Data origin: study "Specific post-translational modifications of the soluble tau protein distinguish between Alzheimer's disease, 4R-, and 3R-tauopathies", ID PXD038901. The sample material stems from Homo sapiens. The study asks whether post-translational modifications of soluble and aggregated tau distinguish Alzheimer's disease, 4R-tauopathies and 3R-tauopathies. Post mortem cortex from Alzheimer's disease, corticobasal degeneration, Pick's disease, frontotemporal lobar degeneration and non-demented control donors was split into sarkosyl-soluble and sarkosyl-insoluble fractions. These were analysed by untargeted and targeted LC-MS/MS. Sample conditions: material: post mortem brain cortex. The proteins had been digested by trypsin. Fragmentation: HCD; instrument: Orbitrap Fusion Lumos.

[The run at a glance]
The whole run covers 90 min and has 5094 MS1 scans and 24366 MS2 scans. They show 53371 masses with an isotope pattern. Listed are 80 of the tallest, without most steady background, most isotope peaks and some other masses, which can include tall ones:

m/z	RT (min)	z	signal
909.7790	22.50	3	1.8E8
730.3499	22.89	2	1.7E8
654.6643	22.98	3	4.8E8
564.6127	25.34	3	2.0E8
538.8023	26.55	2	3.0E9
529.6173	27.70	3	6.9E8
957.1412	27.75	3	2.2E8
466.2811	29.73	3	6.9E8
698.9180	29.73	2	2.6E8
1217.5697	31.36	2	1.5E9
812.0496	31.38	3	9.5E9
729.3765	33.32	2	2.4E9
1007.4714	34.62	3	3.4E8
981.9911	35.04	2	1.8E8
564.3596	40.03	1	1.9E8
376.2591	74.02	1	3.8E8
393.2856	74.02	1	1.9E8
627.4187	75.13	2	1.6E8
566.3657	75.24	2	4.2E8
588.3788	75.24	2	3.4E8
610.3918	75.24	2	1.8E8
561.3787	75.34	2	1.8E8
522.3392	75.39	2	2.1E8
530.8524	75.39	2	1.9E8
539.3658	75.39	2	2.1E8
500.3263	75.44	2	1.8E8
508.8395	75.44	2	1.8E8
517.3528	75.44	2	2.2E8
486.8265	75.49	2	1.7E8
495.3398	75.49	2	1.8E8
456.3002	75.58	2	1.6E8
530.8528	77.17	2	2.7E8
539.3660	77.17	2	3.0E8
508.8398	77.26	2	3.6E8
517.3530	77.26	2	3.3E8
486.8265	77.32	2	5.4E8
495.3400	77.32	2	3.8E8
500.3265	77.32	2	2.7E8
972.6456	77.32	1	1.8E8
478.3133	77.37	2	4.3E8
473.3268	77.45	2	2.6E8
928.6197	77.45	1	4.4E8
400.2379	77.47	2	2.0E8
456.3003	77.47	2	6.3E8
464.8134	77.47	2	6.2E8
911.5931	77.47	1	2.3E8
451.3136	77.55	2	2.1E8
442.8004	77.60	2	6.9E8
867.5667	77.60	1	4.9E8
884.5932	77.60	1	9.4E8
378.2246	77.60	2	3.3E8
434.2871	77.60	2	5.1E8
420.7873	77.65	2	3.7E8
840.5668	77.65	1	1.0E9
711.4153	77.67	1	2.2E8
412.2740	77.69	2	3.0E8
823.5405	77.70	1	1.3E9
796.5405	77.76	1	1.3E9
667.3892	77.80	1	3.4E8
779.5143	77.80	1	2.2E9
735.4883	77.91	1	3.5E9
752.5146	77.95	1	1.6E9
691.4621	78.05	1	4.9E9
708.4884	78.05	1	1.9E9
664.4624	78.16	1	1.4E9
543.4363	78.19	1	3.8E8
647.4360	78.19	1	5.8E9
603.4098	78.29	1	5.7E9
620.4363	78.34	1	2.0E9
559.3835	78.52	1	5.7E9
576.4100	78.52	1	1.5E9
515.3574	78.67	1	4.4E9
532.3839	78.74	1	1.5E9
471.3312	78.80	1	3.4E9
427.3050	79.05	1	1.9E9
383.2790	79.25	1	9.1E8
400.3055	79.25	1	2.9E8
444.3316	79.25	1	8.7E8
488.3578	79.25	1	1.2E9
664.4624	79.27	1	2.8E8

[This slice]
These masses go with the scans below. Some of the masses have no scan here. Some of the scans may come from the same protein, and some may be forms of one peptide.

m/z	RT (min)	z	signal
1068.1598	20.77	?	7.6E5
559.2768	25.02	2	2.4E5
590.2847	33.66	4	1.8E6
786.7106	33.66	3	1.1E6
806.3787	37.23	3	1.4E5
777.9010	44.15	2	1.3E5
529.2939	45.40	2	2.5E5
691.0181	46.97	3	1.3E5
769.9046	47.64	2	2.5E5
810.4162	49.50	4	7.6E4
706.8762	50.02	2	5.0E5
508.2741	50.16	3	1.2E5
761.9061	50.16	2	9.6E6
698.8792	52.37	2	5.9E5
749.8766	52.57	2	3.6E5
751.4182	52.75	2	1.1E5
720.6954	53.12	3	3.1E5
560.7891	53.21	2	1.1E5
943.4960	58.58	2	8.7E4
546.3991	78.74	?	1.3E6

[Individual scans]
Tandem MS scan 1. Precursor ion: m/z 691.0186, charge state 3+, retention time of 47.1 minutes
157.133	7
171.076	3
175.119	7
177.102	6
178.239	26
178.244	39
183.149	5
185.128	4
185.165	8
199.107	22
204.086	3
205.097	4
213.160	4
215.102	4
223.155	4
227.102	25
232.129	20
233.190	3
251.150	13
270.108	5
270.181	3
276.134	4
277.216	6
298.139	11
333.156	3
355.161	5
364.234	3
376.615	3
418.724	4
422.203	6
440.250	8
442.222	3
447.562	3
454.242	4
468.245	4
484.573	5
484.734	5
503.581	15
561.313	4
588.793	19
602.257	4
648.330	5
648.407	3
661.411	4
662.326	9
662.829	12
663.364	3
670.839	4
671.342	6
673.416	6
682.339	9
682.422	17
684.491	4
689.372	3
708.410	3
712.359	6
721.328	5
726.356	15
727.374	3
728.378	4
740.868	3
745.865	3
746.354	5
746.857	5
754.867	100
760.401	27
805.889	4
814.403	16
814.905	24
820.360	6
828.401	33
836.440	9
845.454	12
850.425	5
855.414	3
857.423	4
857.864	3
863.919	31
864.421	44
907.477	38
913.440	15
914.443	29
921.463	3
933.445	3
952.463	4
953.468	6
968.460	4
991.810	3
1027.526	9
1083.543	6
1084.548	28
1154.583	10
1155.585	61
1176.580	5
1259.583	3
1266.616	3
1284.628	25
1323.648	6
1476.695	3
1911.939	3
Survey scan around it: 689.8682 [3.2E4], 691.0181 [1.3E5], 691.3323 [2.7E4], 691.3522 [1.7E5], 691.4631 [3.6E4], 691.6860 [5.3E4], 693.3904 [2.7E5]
Peak assignments:
m/z 232.129: y2
m/z 251.150: b2
m/z 364.234: b3
m/z 689.372: b6
m/z 836.440: b7
m/z 418.724: b7^2
m/z 907.477: b8
m/z 454.242: b8^2
m/z 1176.580: b11
m/z 588.793: b11^2
m/z 1323.648: b12
m/z 662.326: b12^2
m/z 726.356: b13^2
m/z 754.867: b14^2
m/z 828.401: b15^2
m/z 863.919: b16^2
m/z 215.102: y2-17
m/z 745.865: b14-18^2
m/z 746.354: b14-17^2
m/z 855.414: b16-17^2
m/z 223.155: a2
m/z 270.108: int. PGD
m/z 276.134: int. GFA
m/z 333.156: int. FQG
m/z 602.257: int. PGDFQG
m/z 662.829: b12^2+i
m/z 746.857: b14-17^2+i
m/z 864.421: b16^2+i
Suggested sequence: HLISTHFAPGDFQGFALVN - almost certain
From: Basement membrane-specific heparan sulfate proteoglycan core protein (HSPG2, P98160)

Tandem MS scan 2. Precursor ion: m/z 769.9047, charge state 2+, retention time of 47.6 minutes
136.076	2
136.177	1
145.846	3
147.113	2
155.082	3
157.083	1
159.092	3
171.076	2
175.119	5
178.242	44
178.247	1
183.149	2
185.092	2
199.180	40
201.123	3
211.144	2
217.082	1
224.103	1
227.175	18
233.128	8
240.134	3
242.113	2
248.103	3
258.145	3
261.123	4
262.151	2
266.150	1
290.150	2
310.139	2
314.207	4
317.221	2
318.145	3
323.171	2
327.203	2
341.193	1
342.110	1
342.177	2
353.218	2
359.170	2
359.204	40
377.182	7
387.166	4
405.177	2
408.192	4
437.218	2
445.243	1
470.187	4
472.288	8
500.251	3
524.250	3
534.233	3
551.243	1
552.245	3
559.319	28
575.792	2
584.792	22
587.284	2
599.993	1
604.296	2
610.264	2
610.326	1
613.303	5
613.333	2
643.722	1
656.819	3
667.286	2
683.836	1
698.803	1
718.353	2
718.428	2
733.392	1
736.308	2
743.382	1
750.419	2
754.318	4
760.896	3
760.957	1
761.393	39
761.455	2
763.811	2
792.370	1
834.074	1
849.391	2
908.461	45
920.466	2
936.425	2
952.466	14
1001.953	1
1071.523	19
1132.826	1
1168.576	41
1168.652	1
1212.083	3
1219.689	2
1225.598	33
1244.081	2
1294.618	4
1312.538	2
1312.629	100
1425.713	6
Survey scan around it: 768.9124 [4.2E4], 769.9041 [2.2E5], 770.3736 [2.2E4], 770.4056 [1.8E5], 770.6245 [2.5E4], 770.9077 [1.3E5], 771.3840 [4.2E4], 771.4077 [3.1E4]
Peak assignments:
m/z 175.119: y1
m/z 262.151: y2
m/z 359.204: y3
m/z 472.288: y4
m/z 559.319: y5
m/z 761.393: y6
m/z 908.461: y7
m/z 1071.523: y8
m/z 1168.576: y9
m/z 584.792: y9^2
m/z 1225.598: y10
m/z 613.303: y10^2
m/z 1312.629: y11
m/z 656.819: y11^2
m/z 1425.713: y12
m/z 227.175: b2
m/z 314.207: b3
m/z 341.193: y3-18
m/z 342.177: y3-17
m/z 743.382: y6-18
m/z 575.792: y9-18^2
m/z 604.296: y10-18^2
m/z 1294.618: y11-18
m/z 353.218: b4-18
m/z 613.333: b6-18
m/z 199.180: a2
m/z 760.896: p-18^2
m/z 155.082: int. GP
m/z 183.149: int. LP-28
m/z 185.092: int. PS
m/z 201.123: int. LS
m/z 211.144: int. LP
m/z 224.103: int. SGP-18
m/z 233.128: int. PY-28
m/z 240.134: int. LSG-18
m/z 242.113: int. SGP
m/z 258.145: int. LSG
m/z 261.123: int. PY
m/z 318.145: int. GPY
m/z 405.177: int. SGPY
m/z 408.192: int. PYF
m/z 500.251: int. W(+15.99)SLP
m/z 610.264: int. PYFW(+15.99)
m/z 136.076: immonium Y
m/z 159.092: immonium W
Suggested sequence: LLSGPYFW(+15.99)SLPSR - more likely than not
From: Basement membrane-specific heparan sulfate proteoglycan core protein (HSPG2, P98160), if the peptide is right

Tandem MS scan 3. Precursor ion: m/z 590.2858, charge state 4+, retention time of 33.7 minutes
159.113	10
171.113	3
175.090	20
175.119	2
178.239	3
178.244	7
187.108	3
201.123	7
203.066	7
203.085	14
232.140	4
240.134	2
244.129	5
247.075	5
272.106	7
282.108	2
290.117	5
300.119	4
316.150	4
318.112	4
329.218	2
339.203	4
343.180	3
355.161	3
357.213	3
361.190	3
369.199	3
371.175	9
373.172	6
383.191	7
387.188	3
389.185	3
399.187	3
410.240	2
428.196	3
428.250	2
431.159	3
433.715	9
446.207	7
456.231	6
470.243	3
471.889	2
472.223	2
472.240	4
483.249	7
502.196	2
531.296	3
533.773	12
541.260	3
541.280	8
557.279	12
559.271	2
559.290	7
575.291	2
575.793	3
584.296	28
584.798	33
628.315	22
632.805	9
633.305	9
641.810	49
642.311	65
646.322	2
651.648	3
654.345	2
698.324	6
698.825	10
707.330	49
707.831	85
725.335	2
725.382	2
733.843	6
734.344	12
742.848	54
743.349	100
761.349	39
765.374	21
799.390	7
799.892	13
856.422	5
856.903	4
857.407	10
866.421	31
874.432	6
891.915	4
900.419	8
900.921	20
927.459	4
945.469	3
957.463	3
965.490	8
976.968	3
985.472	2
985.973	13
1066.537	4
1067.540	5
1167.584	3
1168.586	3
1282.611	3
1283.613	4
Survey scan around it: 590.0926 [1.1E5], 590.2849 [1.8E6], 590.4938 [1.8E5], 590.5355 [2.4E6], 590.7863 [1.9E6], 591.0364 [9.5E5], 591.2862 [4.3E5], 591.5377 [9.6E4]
Peak assignments:
m/z 175.119: y1
m/z 232.140: y2
m/z 369.199: y3
m/z 456.231: y4
m/z 557.279: y5
m/z 628.315: y6
m/z 765.374: y7
m/z 383.191: y7^2
m/z 866.421: y8
m/z 433.715: y8^2
m/z 965.490: y9
m/z 483.249: y9^2
m/z 1066.537: y10
m/z 533.773: y10^2
m/z 1167.584: y11
m/z 584.296: y11^2
m/z 1282.611: y12
m/z 641.810: y12^2
m/z 707.330: y13^2
m/z 471.889: y13^3
m/z 742.848: y14^2
m/z 799.390: y15^2
m/z 856.903: y16^2
m/z 900.419: y17^2
m/z 985.472: y19^2
m/z 203.085: b2
m/z 290.117: b3
m/z 389.185: b4
m/z 446.207: b5
m/z 559.290: b6
m/z 646.322: b7
m/z 761.349: b8
m/z 874.432: b9
m/z 945.469: b10
m/z 575.291: y11-18^2
m/z 632.805: y12-18^2
m/z 698.324: y13-18^2
m/z 733.843: y14-18^2
m/z 891.915: y17-17^2
m/z 976.968: y19-17^2
m/z 272.106: b3-18
m/z 371.175: b4-18
m/z 428.196: b5-18
m/z 541.280: b6-18
m/z 856.422: b9-18
m/z 927.459: b10-18
m/z 175.090: a2
m/z 361.190: a4
m/z 531.296: a6
m/z 159.113: int. SV-28
m/z 171.113: int. GL
m/z 187.108: int. SV
m/z 201.123: int. LS
m/z 203.066: int. SD
m/z 244.129: int. SVG
m/z 247.075: int. MD
m/z 316.150: int. LSD
m/z 318.112: int. AMD
m/z 357.213: int. SVGL
m/z 373.172: int. GLSD
m/z 387.188: int. SDIA
m/z 472.223: y13^3+i
m/z 575.793: y11-18^2+i
m/z 584.798: y11^2+i
m/z 633.305: y12-18^2+i
m/z 642.311: y12^2+i
m/z 698.825: y13-18^2+i
m/z 799.892: y15^2+i
m/z 1067.540: y10+i
m/z 1168.586: y11+i
m/z 1283.613: y12+i
Suggested sequence: MASVGLSDIAMDTTVTHATSHGR - almost certain
From: Basement membrane-specific heparan sulfate proteoglycan core protein (HSPG2, P98160)

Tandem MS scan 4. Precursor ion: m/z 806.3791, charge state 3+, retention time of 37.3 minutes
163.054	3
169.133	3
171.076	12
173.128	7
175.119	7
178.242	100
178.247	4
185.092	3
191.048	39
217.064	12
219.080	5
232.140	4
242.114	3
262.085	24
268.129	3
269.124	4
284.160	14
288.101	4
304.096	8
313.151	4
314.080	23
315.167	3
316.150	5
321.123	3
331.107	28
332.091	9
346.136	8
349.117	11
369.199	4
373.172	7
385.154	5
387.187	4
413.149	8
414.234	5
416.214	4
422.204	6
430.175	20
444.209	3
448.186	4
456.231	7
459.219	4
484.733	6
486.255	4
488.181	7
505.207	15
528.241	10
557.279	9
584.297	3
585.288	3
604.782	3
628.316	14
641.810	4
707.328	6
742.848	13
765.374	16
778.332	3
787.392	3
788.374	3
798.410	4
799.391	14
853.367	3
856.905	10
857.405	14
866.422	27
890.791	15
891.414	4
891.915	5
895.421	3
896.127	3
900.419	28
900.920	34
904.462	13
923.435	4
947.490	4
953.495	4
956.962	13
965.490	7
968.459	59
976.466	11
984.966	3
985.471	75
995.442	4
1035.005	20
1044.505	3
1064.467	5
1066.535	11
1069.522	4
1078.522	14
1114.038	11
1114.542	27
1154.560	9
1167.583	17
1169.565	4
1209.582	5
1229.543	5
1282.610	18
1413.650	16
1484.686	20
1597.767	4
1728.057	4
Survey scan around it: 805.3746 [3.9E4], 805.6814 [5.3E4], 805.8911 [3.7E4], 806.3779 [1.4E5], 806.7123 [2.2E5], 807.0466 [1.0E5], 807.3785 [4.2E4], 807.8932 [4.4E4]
Against scan 3, this peptide measures about 59.00 Da heavier. The peaks in common include scan 3's y12, y12^2, y13^2, y14^2, y15^2, y16^2, y17^2 and y19^2. Shifted by that mass: that scan's b2 to 262.085, b3 to 349.117, b4 to 448.186, b5 to 505.207.
Peak assignments:
m/z 175.119: y1
m/z 232.140: y2
m/z 369.199: y3
m/z 456.231: y4
m/z 557.279: y5
m/z 628.316: y6
m/z 765.374: y7
m/z 866.422: y8
m/z 965.490: y9
m/z 1066.535: y10
m/z 1167.583: y11
m/z 584.297: y11^2
m/z 1282.610: y12
m/z 641.810: y12^2
m/z 1413.650: y13
m/z 707.328: y13^2
m/z 1484.686: y14
m/z 742.848: y14^2
m/z 1597.767: y15
m/z 799.391: y15^2
m/z 856.905: y16^2
m/z 900.419: y17^2
m/z 956.962: y18^2
m/z 985.471: y19^2
m/z 1035.005: y20^2
m/z 1078.522: y21^2
m/z 1114.038: y22^2
m/z 191.048: b1
m/z 262.085: b2
m/z 349.117: b3
m/z 448.186: b4
m/z 505.207: b5
m/z 891.414: y17-18^2
m/z 891.915: y17-17^2
m/z 976.466: y19-18^2
m/z 1069.522: y21-18^2
m/z 331.107: b3-18
m/z 430.175: b4-18
m/z 163.054: a1
m/z 321.123: a3
m/z 315.167: int. ASVG
m/z 316.150: int. LSD
m/z 373.172: int. GLSD
m/z 387.187: int. SDIA
m/z 857.405: y16^2+i
m/z 900.920: y17^2+i
m/z 1114.542: y22^2+i
Suggested sequence: (+43.01)-M(+15.99)ASVGLSDIAMDTTVTHATSHGR - highly likely
From: Basement membrane-specific heparan sulfate proteoglycan core protein (HSPG2, P98160)

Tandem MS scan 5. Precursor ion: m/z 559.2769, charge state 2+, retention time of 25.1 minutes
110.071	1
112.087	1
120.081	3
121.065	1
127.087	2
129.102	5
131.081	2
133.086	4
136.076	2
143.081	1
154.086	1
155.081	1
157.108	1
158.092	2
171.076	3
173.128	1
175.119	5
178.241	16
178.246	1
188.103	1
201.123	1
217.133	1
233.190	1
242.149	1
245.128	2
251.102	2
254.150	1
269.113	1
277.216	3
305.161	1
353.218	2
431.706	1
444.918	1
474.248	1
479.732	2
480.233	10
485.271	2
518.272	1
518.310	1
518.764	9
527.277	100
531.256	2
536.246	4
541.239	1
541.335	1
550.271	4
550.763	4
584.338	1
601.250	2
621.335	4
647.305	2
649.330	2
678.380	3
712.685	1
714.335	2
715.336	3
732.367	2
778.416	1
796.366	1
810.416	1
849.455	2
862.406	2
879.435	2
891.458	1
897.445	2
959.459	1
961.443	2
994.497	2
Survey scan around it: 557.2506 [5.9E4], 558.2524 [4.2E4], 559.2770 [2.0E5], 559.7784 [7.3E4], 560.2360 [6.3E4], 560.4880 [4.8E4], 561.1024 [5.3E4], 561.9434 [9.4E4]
Peak assignments:
m/z 175.119: y1
m/z 961.443: y7
m/z 536.246: b4
m/z 649.330: b5
m/z 796.366: b6
m/z 157.108: y1-18
m/z 158.092: y1-17
m/z 305.161: y2-17
m/z 518.310: y4-64
m/z 810.416: y6-64
m/z 897.445: y7-64
m/z 732.367: b6-64
m/z 879.435: b7-64
m/z 621.335: a5
m/z 527.277: p-64^2
m/z 550.271: p-18^2
m/z 550.763: p-17^2
m/z 112.087: immonium R-17
m/z 120.081: immonium F
m/z 136.076: immonium Y
Suggested sequence: RSYEIM(+15.99)FR - highly likely
From: Basement membrane-specific heparan sulfate proteoglycan core protein (HSPG2, P98160)

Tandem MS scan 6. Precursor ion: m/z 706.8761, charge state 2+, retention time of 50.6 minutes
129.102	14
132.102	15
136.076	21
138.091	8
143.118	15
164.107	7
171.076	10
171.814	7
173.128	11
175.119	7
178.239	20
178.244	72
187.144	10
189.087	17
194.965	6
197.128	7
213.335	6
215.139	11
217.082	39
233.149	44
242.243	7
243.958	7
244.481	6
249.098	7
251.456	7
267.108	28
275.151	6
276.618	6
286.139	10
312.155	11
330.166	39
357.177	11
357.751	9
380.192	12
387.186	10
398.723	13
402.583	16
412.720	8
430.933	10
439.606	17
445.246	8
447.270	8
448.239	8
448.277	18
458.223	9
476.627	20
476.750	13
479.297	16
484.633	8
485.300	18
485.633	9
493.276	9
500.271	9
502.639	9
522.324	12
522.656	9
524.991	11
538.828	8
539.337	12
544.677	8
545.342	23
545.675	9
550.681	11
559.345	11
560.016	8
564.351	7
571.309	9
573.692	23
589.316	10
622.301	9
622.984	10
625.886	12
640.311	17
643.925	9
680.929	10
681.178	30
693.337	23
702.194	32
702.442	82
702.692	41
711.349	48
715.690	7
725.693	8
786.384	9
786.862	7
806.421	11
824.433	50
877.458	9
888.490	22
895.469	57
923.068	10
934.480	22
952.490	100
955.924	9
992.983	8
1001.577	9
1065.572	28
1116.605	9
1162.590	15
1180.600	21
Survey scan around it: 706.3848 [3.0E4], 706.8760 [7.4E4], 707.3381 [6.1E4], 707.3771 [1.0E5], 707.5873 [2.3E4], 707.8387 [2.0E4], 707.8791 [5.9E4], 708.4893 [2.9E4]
Peak assignments:
m/z 132.102: y1
m/z 233.149: y2
m/z 589.316: y6
m/z 267.108: b2
m/z 380.192: b3
m/z 493.276: b4
m/z 640.311: b5
m/z 711.349: b6
m/z 824.433: b7
m/z 412.720: b7^2
m/z 895.469: b8
m/z 448.239: b8^2
m/z 952.490: b9
m/z 476.750: b9^2
m/z 1065.572: b10
m/z 1180.600: b11
m/z 215.139: y2-18
m/z 330.166: y3-18
m/z 500.271: y5-18
m/z 571.309: y6-18
m/z 249.098: b2-18
m/z 622.301: b5-18
m/z 693.337: b6-18
m/z 806.421: b7-18
m/z 877.458: b8-18
m/z 888.490: b9-64
m/z 934.480: b9-18
m/z 1001.577: b10-64
m/z 1116.605: b11-64
m/z 1162.590: b11-18
m/z 286.139: int. GID
m/z 357.177: int. AGID
m/z 387.186: int. GIDT
m/z 445.246: int. LLM(+15.99)A
Suggested sequence: EHLLM(+15.99)ALAGIDTL - almost certain
From: Basement membrane-specific heparan sulfate proteoglycan core protein (HSPG2, P98160)

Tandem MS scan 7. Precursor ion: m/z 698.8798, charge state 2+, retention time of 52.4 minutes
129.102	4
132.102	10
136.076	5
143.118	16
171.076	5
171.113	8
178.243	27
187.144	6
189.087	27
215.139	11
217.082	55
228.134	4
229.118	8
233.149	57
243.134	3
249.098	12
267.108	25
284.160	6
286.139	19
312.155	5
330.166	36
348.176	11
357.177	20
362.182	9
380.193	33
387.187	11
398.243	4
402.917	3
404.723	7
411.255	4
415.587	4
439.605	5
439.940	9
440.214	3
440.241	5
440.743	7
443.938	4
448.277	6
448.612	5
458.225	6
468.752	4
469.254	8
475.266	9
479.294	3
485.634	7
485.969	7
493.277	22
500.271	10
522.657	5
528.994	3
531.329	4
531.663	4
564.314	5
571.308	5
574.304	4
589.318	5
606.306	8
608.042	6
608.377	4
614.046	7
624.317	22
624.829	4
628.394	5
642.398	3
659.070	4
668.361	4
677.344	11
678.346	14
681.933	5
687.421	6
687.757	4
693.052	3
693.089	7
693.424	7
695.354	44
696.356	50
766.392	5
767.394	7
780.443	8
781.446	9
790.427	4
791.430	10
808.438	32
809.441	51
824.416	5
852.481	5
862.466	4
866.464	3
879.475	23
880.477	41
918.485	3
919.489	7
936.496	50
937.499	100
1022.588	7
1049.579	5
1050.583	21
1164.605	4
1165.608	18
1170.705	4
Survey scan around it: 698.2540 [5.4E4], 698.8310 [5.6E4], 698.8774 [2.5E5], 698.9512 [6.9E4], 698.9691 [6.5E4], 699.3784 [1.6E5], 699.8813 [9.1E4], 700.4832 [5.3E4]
Compared with scan 6, the neutral mass is about 15.99 Da lighter. Shared peaks include scan 6's b2, b3, b4, y1, y2 and y6. Shifted by that mass, divided by the ion's charge: scan 6's b5 to 624.317, b6 to 695.354, b7 to 808.438, b7^2 to 404.723, b8 to 879.475.
Peak assignments:
m/z 132.102: y1
m/z 233.149: y2
m/z 348.176: y3
m/z 589.318: y6
m/z 267.108: b2
m/z 380.193: b3
m/z 493.277: b4
m/z 624.317: b5
m/z 695.354: b6
m/z 808.438: b7
m/z 404.723: b7^2
m/z 879.475: b8
m/z 440.241: b8^2
m/z 936.496: b9
m/z 468.752: b9^2
m/z 1049.579: b10
m/z 1164.605: b11
m/z 215.139: y2-18
m/z 330.166: y3-18
m/z 500.271: y5-18
m/z 571.308: y6-18
m/z 249.098: b2-18
m/z 362.182: b3-18
m/z 475.266: b4-18
m/z 606.306: b5-18
m/z 677.344: b6-18
m/z 790.427: b7-18
m/z 918.485: b9-18
m/z 780.443: a7
m/z 286.139: int. GID
m/z 357.177: int. AGID
m/z 387.187: int. GIDT
Suggested sequence: EHLLMALAGIDTL - almost certain
From: Basement membrane-specific heparan sulfate proteoglycan core protein (HSPG2, P98160)

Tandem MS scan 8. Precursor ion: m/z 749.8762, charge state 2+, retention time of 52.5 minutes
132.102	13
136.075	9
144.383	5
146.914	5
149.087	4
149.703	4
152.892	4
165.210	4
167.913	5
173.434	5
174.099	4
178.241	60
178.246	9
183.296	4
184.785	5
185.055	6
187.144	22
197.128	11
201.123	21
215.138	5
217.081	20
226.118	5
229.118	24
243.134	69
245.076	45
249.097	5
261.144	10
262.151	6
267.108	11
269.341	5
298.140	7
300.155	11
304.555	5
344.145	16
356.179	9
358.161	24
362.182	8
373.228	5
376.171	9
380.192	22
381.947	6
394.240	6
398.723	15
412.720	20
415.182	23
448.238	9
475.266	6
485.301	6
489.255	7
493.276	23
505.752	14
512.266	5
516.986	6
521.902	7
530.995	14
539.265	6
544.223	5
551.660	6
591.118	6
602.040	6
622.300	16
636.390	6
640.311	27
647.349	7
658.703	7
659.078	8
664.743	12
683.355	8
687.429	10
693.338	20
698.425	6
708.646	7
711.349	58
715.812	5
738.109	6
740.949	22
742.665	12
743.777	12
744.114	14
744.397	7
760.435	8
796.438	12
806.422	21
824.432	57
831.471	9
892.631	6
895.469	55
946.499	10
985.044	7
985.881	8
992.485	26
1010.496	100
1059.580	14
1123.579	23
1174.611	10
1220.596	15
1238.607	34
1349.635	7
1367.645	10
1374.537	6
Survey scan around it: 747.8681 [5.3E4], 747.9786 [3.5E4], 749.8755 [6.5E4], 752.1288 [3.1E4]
Peak assignments:
m/z 132.102: y1
m/z 261.144: y2
m/z 376.171: y3
m/z 489.255: y4
m/z 267.108: b2
m/z 380.192: b3
m/z 493.276: b4
m/z 640.311: b5
m/z 711.349: b6
m/z 356.179: b6^2
m/z 824.432: b7
m/z 412.720: b7^2
m/z 895.469: b8
m/z 448.238: b8^2
m/z 1010.496: b9
m/z 505.752: b9^2
m/z 1123.579: b10
m/z 1238.607: b11
m/z 1367.645: b12
m/z 243.134: y2-18
m/z 358.161: y3-18
m/z 249.097: b2-18
m/z 362.182: b3-18
m/z 475.266: b4-18
m/z 622.300: b5-18
m/z 647.349: b6-64
m/z 693.338: b6-18
m/z 760.435: b7-64
m/z 806.422: b7-18
m/z 831.471: b8-64
m/z 946.499: b9-64
m/z 992.485: b9-18
m/z 1059.580: b10-64
m/z 1174.611: b11-64
m/z 1220.596: b11-18
m/z 1349.635: b12-18
m/z 683.355: a6
m/z 796.438: a7
m/z 201.123: int. DL-28
m/z 217.081: int. DE-28
m/z 229.118: int. DL
m/z 245.076: int. DE
m/z 300.155: int. LAD
m/z 344.145: int. DLD
m/z 415.182: int. ADLD
Suggested sequence: EHLLM(+15.99)ALADLDEL - almost certain
From: Basement membrane-specific heparan sulfate proteoglycan core protein (HSPG2, P98160)

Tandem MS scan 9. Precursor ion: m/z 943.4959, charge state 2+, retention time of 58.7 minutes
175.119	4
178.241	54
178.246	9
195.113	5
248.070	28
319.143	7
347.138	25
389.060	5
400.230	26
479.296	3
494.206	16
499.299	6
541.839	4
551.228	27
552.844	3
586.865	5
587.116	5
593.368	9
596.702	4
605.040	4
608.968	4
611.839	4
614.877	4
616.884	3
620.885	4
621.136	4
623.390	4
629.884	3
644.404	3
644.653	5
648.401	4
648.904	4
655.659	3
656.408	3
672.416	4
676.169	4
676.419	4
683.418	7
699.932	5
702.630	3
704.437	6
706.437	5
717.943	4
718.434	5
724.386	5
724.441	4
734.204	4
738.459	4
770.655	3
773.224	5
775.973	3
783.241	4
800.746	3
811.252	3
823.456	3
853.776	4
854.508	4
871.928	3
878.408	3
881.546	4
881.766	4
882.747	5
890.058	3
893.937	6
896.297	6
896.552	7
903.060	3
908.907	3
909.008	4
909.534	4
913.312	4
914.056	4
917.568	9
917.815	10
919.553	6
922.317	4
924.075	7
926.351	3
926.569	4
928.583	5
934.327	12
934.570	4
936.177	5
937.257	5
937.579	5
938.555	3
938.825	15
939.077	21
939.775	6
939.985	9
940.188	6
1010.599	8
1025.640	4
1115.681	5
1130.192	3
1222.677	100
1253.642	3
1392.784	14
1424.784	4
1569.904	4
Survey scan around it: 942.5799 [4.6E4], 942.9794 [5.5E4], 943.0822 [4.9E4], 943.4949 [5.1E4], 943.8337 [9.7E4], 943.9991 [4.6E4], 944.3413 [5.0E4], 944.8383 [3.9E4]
Peak assignments:
m/z 175.119: y1
m/z 400.230: y3
m/z 499.299: y4
m/z 854.508: y7
m/z 1010.599: y9
m/z 1222.677: y11
m/z 611.839: y11^2
m/z 1392.784: y13
m/z 248.070: b2
m/z 347.138: b3
m/z 494.206: b4
m/z 551.228: b5
m/z 319.143: a3
Suggested sequence: (+43.01)-GM(+15.99)VFGIPDGVLELVPQR - highly likely
From: Basement membrane-specific heparan sulfate proteoglycan core protein (HSPG2, P98160)

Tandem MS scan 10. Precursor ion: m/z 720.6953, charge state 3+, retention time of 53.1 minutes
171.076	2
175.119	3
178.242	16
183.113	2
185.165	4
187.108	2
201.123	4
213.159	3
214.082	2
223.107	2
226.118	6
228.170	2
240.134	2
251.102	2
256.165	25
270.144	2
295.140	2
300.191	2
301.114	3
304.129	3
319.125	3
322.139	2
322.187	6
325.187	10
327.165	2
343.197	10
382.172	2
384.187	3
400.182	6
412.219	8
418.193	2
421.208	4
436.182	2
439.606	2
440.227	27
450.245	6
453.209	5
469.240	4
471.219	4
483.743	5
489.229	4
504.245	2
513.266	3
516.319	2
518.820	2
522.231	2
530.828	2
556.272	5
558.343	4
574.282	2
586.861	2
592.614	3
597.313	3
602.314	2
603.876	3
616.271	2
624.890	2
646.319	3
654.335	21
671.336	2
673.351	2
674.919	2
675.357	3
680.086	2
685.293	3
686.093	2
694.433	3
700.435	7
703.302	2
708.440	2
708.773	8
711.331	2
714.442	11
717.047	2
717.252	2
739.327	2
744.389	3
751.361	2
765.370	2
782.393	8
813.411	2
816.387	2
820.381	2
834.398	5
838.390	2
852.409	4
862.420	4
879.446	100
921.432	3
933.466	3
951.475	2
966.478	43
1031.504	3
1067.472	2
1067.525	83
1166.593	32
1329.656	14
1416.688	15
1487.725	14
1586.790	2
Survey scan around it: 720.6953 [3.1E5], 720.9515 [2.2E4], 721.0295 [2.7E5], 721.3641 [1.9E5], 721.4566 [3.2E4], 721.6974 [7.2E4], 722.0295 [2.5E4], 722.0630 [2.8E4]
Peak assignments:
m/z 175.119: y1
m/z 322.187: y2
m/z 450.245: y3
m/z 597.313: y4
m/z 654.335: y5
m/z 782.393: y6
m/z 879.446: y7
m/z 440.227: y7^2
m/z 966.478: y8
m/z 483.743: y8^2
m/z 1067.525: y9
m/z 1166.593: y10
m/z 1329.656: y11
m/z 1416.688: y12
m/z 1487.725: y13
m/z 1586.790: y14
m/z 256.165: b2
m/z 343.197: b3
m/z 574.282: b6
m/z 673.351: b7
m/z 744.389: b8
m/z 765.370: y6-17
m/z 862.420: y7-17
m/z 325.187: b3-18
m/z 412.219: b4-18
m/z 469.240: b5-18
m/z 556.272: b6-18
m/z 813.411: b9-18
m/z 228.170: a2
m/z 183.113: int. IS-18
m/z 187.108: int. SV
m/z 201.123: int. IS
m/z 223.107: int. SY-28
m/z 226.118: int. PQ
m/z 251.102: int. SY
m/z 304.129: int. ASY-18
m/z 319.125: int. SSGS
m/z 322.139: int. ASY
m/z 421.208: int. VASY
Suggested sequence: (+43.01)-VISSGSVASYVTSPQGFQFR - more likely than not
From: Basement membrane-specific heparan sulfate proteoglycan core protein (HSPG2, P98160), if the peptide is right

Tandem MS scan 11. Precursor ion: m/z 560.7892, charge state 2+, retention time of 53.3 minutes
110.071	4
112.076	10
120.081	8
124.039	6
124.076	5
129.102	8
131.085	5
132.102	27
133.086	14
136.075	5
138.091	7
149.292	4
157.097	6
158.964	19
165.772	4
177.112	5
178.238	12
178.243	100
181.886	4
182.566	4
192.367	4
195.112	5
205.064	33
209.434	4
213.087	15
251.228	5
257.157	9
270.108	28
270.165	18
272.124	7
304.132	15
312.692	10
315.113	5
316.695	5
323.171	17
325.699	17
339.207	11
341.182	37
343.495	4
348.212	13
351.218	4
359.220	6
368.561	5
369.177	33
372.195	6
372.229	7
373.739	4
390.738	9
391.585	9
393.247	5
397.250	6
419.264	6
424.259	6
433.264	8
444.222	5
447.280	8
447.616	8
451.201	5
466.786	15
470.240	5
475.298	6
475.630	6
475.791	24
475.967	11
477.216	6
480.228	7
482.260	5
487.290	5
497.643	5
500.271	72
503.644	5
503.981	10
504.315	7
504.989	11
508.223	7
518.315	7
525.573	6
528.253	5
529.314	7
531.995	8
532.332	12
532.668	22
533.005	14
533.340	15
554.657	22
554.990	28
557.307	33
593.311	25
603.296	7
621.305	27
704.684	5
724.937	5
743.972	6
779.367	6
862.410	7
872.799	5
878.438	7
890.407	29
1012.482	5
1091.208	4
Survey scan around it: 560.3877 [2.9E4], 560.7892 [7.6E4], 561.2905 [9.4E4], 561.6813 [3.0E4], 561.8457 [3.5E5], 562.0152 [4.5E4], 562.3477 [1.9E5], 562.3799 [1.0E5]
Peak assignments:
m/z 132.102: y1
m/z 500.271: y5
m/z 205.064: b2
m/z 304.132: b3
m/z 451.201: b4
m/z 508.223: b5
m/z 621.305: b6
m/z 890.407: b9
m/z 482.260: y5-18
m/z 444.222: b5-64
m/z 557.307: b6-64
m/z 603.296: b6-18
m/z 480.228: a5
m/z 593.311: a6
m/z 862.410: a9
m/z 120.081: immonium F
Suggested sequence: GM(+15.99)VFGIPDGVL - almost certain
From: Basement membrane-specific heparan sulfate proteoglycan core protein (HSPG2, P98160)

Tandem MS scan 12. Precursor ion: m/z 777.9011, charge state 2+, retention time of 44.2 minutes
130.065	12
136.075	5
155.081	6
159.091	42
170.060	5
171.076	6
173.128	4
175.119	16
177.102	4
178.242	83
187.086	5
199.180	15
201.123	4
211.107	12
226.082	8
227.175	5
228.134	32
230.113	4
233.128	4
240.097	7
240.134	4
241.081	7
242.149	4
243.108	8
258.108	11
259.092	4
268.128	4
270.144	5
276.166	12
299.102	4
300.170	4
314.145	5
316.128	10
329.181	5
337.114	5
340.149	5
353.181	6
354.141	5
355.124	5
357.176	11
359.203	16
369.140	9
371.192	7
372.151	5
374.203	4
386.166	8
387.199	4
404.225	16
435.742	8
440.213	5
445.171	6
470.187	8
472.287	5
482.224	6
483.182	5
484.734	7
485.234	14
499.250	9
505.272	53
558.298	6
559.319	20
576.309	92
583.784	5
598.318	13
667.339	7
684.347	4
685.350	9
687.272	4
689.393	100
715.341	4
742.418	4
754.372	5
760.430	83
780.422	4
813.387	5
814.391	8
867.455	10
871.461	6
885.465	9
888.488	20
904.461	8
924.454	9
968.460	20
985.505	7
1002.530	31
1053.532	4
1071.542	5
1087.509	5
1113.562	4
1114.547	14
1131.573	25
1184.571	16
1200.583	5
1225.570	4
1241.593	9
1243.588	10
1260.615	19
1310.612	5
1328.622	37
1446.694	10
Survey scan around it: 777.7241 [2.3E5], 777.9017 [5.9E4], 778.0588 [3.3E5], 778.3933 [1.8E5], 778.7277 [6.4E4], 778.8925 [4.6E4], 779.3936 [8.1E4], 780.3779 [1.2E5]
Peak assignments:
m/z 175.119: y1
m/z 359.203: y3
m/z 472.287: y4
m/z 559.319: y5
m/z 924.454: y7
m/z 1087.509: y8
m/z 1184.571: y9
m/z 1241.593: y10
m/z 1328.622: y11
m/z 227.175: b2
m/z 583.784: y9-18^2
m/z 1310.612: y11-18
m/z 199.180: a2
m/z 136.075: immonium Y
m/z 159.091: immonium W
Suggested sequence: LLSGPYFW(+31.99)SLPSR - more likely than not
From: Basement membrane-specific heparan sulfate proteoglycan core protein (HSPG2, P98160), if the peptide is right

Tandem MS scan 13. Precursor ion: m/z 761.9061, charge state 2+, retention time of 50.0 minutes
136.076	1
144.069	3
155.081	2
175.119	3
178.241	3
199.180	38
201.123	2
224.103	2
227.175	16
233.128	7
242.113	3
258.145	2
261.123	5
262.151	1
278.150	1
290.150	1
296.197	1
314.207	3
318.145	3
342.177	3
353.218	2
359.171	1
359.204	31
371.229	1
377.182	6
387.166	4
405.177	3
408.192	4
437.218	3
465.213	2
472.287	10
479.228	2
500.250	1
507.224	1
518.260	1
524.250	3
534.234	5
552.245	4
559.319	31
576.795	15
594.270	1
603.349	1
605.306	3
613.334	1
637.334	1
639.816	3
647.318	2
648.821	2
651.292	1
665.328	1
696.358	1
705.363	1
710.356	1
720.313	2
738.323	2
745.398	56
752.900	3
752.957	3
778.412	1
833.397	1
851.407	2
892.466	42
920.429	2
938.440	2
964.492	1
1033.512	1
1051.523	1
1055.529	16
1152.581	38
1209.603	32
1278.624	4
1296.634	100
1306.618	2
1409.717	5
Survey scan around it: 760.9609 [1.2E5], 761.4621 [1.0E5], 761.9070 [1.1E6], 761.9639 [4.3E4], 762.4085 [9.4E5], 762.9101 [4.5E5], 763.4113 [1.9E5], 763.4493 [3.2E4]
Peak assignments:
m/z 175.119: y1
m/z 262.151: y2
m/z 359.204: y3
m/z 472.287: y4
m/z 559.319: y5
m/z 745.398: y6
m/z 892.466: y7
m/z 1055.529: y8
m/z 1152.581: y9
m/z 576.795: y9^2
m/z 1209.603: y10
m/z 605.306: y10^2
m/z 1296.634: y11
m/z 648.821: y11^2
m/z 1409.717: y12
m/z 705.363: y12^2
m/z 227.175: b2
m/z 314.207: b3
m/z 371.229: b4
m/z 778.412: b7
m/z 964.492: b8
m/z 1051.523: b9
m/z 342.177: y3-17
m/z 1278.624: y11-18
m/z 639.816: y11-18^2
m/z 696.358: y12-18^2
m/z 296.197: b3-18
m/z 353.218: b4-18
m/z 613.334: b6-18
m/z 1033.512: b9-18
m/z 199.180: a2
m/z 752.900: p-18^2
m/z 155.081: int. GP
m/z 201.123: int. LS
m/z 224.103: int. SGP-18
m/z 233.128: int. PY-28
m/z 242.113: int. SGP
m/z 258.145: int. LSG
m/z 261.123: int. PY
m/z 318.145: int. GPY
m/z 405.177: int. SGPY
m/z 408.192: int. PYF
m/z 465.213: int. GPYF
m/z 594.270: int. PYFW
m/z 136.076: immonium Y
Suggested sequence: LLSGPYFWSLPSR - almost certain
From: Basement membrane-specific heparan sulfate proteoglycan core protein (HSPG2, P98160)

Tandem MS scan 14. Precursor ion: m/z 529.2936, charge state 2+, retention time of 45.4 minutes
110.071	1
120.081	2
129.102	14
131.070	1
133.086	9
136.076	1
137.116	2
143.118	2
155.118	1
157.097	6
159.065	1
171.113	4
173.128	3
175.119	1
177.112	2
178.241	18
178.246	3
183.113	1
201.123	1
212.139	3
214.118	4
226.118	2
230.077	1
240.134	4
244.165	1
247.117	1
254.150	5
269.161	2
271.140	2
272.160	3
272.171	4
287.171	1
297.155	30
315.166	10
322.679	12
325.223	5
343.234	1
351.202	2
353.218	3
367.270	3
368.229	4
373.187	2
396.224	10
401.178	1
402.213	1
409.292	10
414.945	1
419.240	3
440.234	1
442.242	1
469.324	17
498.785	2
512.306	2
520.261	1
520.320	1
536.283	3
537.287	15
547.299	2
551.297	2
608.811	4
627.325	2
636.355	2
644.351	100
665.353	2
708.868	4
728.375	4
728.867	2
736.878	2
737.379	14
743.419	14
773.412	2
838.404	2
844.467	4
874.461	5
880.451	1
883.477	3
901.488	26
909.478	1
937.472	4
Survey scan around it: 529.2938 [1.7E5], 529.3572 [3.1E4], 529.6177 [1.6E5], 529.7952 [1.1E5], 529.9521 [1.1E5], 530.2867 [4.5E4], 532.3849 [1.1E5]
Peak assignments:
m/z 175.119: y1
m/z 272.171: y2
m/z 419.240: y3
m/z 547.299: y4
m/z 644.351: y5
m/z 322.679: y5^2
m/z 743.419: y6
m/z 844.467: y7
m/z 901.488: y8
m/z 157.097: b1
m/z 214.118: b2
m/z 315.166: b3
m/z 402.213: y3-17
m/z 627.325: y5-17
m/z 442.242: y8-18^2
m/z 297.155: b3-18
m/z 396.224: b4-18
m/z 129.102: a1
m/z 287.171: a3
m/z 173.128: int. TV-28
m/z 183.113: int. TV-18
m/z 201.123: int. TV
m/z 226.118: int. PQ
m/z 373.187: int. PQF
m/z 120.081: immonium F
Suggested sequence: (+43.01)-LGTVPQFPR - highly likely
From: Basement membrane-specific heparan sulfate proteoglycan core protein (HSPG2, P98160)

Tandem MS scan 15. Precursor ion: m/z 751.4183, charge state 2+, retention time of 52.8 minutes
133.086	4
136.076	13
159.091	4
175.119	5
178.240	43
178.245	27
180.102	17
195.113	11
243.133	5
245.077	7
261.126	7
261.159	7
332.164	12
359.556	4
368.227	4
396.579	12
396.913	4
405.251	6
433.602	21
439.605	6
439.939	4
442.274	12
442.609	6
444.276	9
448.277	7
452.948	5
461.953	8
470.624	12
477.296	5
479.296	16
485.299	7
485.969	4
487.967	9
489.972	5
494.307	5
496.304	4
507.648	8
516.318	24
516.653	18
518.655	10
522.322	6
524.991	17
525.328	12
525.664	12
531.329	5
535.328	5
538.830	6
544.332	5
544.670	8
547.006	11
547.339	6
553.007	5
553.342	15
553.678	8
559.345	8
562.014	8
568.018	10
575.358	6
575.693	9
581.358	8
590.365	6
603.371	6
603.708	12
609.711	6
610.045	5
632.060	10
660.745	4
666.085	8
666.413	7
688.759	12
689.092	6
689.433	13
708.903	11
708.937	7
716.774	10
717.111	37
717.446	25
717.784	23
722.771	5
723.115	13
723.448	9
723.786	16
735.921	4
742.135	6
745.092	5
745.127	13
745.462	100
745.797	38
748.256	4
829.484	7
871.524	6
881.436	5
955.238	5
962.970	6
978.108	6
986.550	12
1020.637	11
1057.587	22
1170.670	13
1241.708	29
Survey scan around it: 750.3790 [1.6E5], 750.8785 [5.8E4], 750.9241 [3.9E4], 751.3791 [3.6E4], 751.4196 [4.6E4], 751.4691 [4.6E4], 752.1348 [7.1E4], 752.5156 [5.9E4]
Peak assignments:
m/z 175.119: y1
m/z 871.524: y7
m/z 986.550: y8
m/z 1057.587: y9
m/z 1170.670: y10
m/z 1241.708: y11
m/z 261.126: b2
m/z 332.164: b3
Suggested sequence: LM(+15.99)ALADLDELLIR - more likely than not
From: Basement membrane-specific heparan sulfate proteoglycan core protein (HSPG2, P98160), if the peptide is right

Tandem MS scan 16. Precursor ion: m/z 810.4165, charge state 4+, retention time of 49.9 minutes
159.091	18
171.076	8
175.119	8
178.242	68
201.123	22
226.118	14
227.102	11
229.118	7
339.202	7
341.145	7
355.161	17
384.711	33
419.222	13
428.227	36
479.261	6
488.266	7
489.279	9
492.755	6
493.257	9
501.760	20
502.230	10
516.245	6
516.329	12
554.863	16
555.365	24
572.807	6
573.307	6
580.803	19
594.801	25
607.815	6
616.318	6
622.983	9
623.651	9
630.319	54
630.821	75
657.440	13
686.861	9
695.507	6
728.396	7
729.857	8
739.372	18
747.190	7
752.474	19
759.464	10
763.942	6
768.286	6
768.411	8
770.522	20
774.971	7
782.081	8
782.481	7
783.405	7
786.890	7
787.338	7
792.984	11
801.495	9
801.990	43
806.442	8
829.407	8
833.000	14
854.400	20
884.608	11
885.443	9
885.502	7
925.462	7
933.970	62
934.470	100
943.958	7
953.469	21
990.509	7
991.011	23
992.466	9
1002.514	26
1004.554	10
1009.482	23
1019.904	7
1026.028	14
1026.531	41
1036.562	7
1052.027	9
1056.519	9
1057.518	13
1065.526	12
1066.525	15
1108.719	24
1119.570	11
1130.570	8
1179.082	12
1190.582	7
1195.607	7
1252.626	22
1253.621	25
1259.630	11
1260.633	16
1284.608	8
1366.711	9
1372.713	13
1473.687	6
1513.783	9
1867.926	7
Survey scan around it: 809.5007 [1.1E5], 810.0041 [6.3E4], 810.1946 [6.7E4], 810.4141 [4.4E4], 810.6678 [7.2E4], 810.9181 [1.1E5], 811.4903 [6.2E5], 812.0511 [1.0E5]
Peak assignments:
m/z 175.119: y1
m/z 489.279: y5
m/z 739.372: y7
m/z 854.400: y8
m/z 953.469: y9
m/z 1195.607: y11
m/z 1252.626: y12
m/z 885.443: y16^2
m/z 933.970: y17^2
m/z 622.983: y17^3
m/z 990.509: y18^2
m/z 1026.028: y19^2
m/z 516.329: b4
m/z 768.411: b6
m/z 384.711: b6^2
m/z 428.227: b7^2
m/z 1002.514: b8
m/z 501.760: b8^2
m/z 594.801: b9^2
m/z 1259.630: b10
m/z 630.319: b10^2
m/z 1372.713: b11
m/z 686.861: b11^2
m/z 925.462: y17-17^2
m/z 419.222: b7-18^2
m/z 492.755: b8-18^2
m/z 355.161: int. PEQ
m/z 502.230: int. PEQF
m/z 159.091: immonium W
m/z 630.821: b10^2+i
m/z 934.470: y17^2+i
m/z 1253.621: y12+i
m/z 1260.633: b10+i
Suggested sequence: RFLVHDSFWALPEQFLGNKVDSYGGSLR - almost certain
From: Basement membrane-specific heparan sulfate proteoglycan core protein (HSPG2, P98160)

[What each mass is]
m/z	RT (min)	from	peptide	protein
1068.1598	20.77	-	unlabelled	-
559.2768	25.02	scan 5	RSYEIM(+15.99)FR	HSPG2
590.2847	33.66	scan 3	MASVGLSDIAMDTTVTHATSHGR	HSPG2
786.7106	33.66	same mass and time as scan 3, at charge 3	MASVGLSDIAMDTTVTHATSHGR	HSPG2
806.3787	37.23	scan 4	(+43.01)-M(+15.99)ASVGLSDIAMDTTVTHATSHGR	HSPG2
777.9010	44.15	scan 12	LLSGPYFW(+31.99)SLPSR (uncertain)	HSPG2, if the peptide is right
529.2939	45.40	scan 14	(+43.01)-LGTVPQFPR	HSPG2
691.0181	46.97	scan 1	HLISTHFAPGDFQGFALVN	HSPG2
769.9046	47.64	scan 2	LLSGPYFW(+15.99)SLPSR (uncertain)	HSPG2, if the peptide is right
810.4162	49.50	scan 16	RFLVHDSFWALPEQFLGNKVDSYGGSLR	HSPG2
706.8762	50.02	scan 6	EHLLM(+15.99)ALAGIDTL	HSPG2
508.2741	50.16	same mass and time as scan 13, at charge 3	LLSGPYFWSLPSR	HSPG2
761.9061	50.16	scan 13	LLSGPYFWSLPSR	HSPG2
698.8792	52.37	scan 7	EHLLMALAGIDTL	HSPG2
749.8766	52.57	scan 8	EHLLM(+15.99)ALADLDEL	HSPG2
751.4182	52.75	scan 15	LM(+15.99)ALADLDELLIR (uncertain)	HSPG2, if the peptide is right
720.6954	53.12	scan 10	(+43.01)-VISSGSVASYVTSPQGFQFR (uncertain)	HSPG2, if the peptide is right
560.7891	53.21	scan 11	GM(+15.99)VFGIPDGVL	HSPG2
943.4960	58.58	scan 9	(+43.01)-GM(+15.99)VFGIPDGVLELVPQR	HSPG2
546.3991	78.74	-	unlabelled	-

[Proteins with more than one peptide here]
- Scans 1, 3, 4, 5, 6, 7, 8, 9, 11, 13, 14 and 16: 10 peptides of Basement membrane-specific heparan sulfate proteoglycan core protein (HSPG2, P98160). These scans cover residues 189-197, 486-502, 588-615, 702-724, 984-996, 1075-1087, 1342-1360, 1457-1464 and 1479-1491 of its 4391 residues. Scans 2, 10, 12 and 15 may belong here too.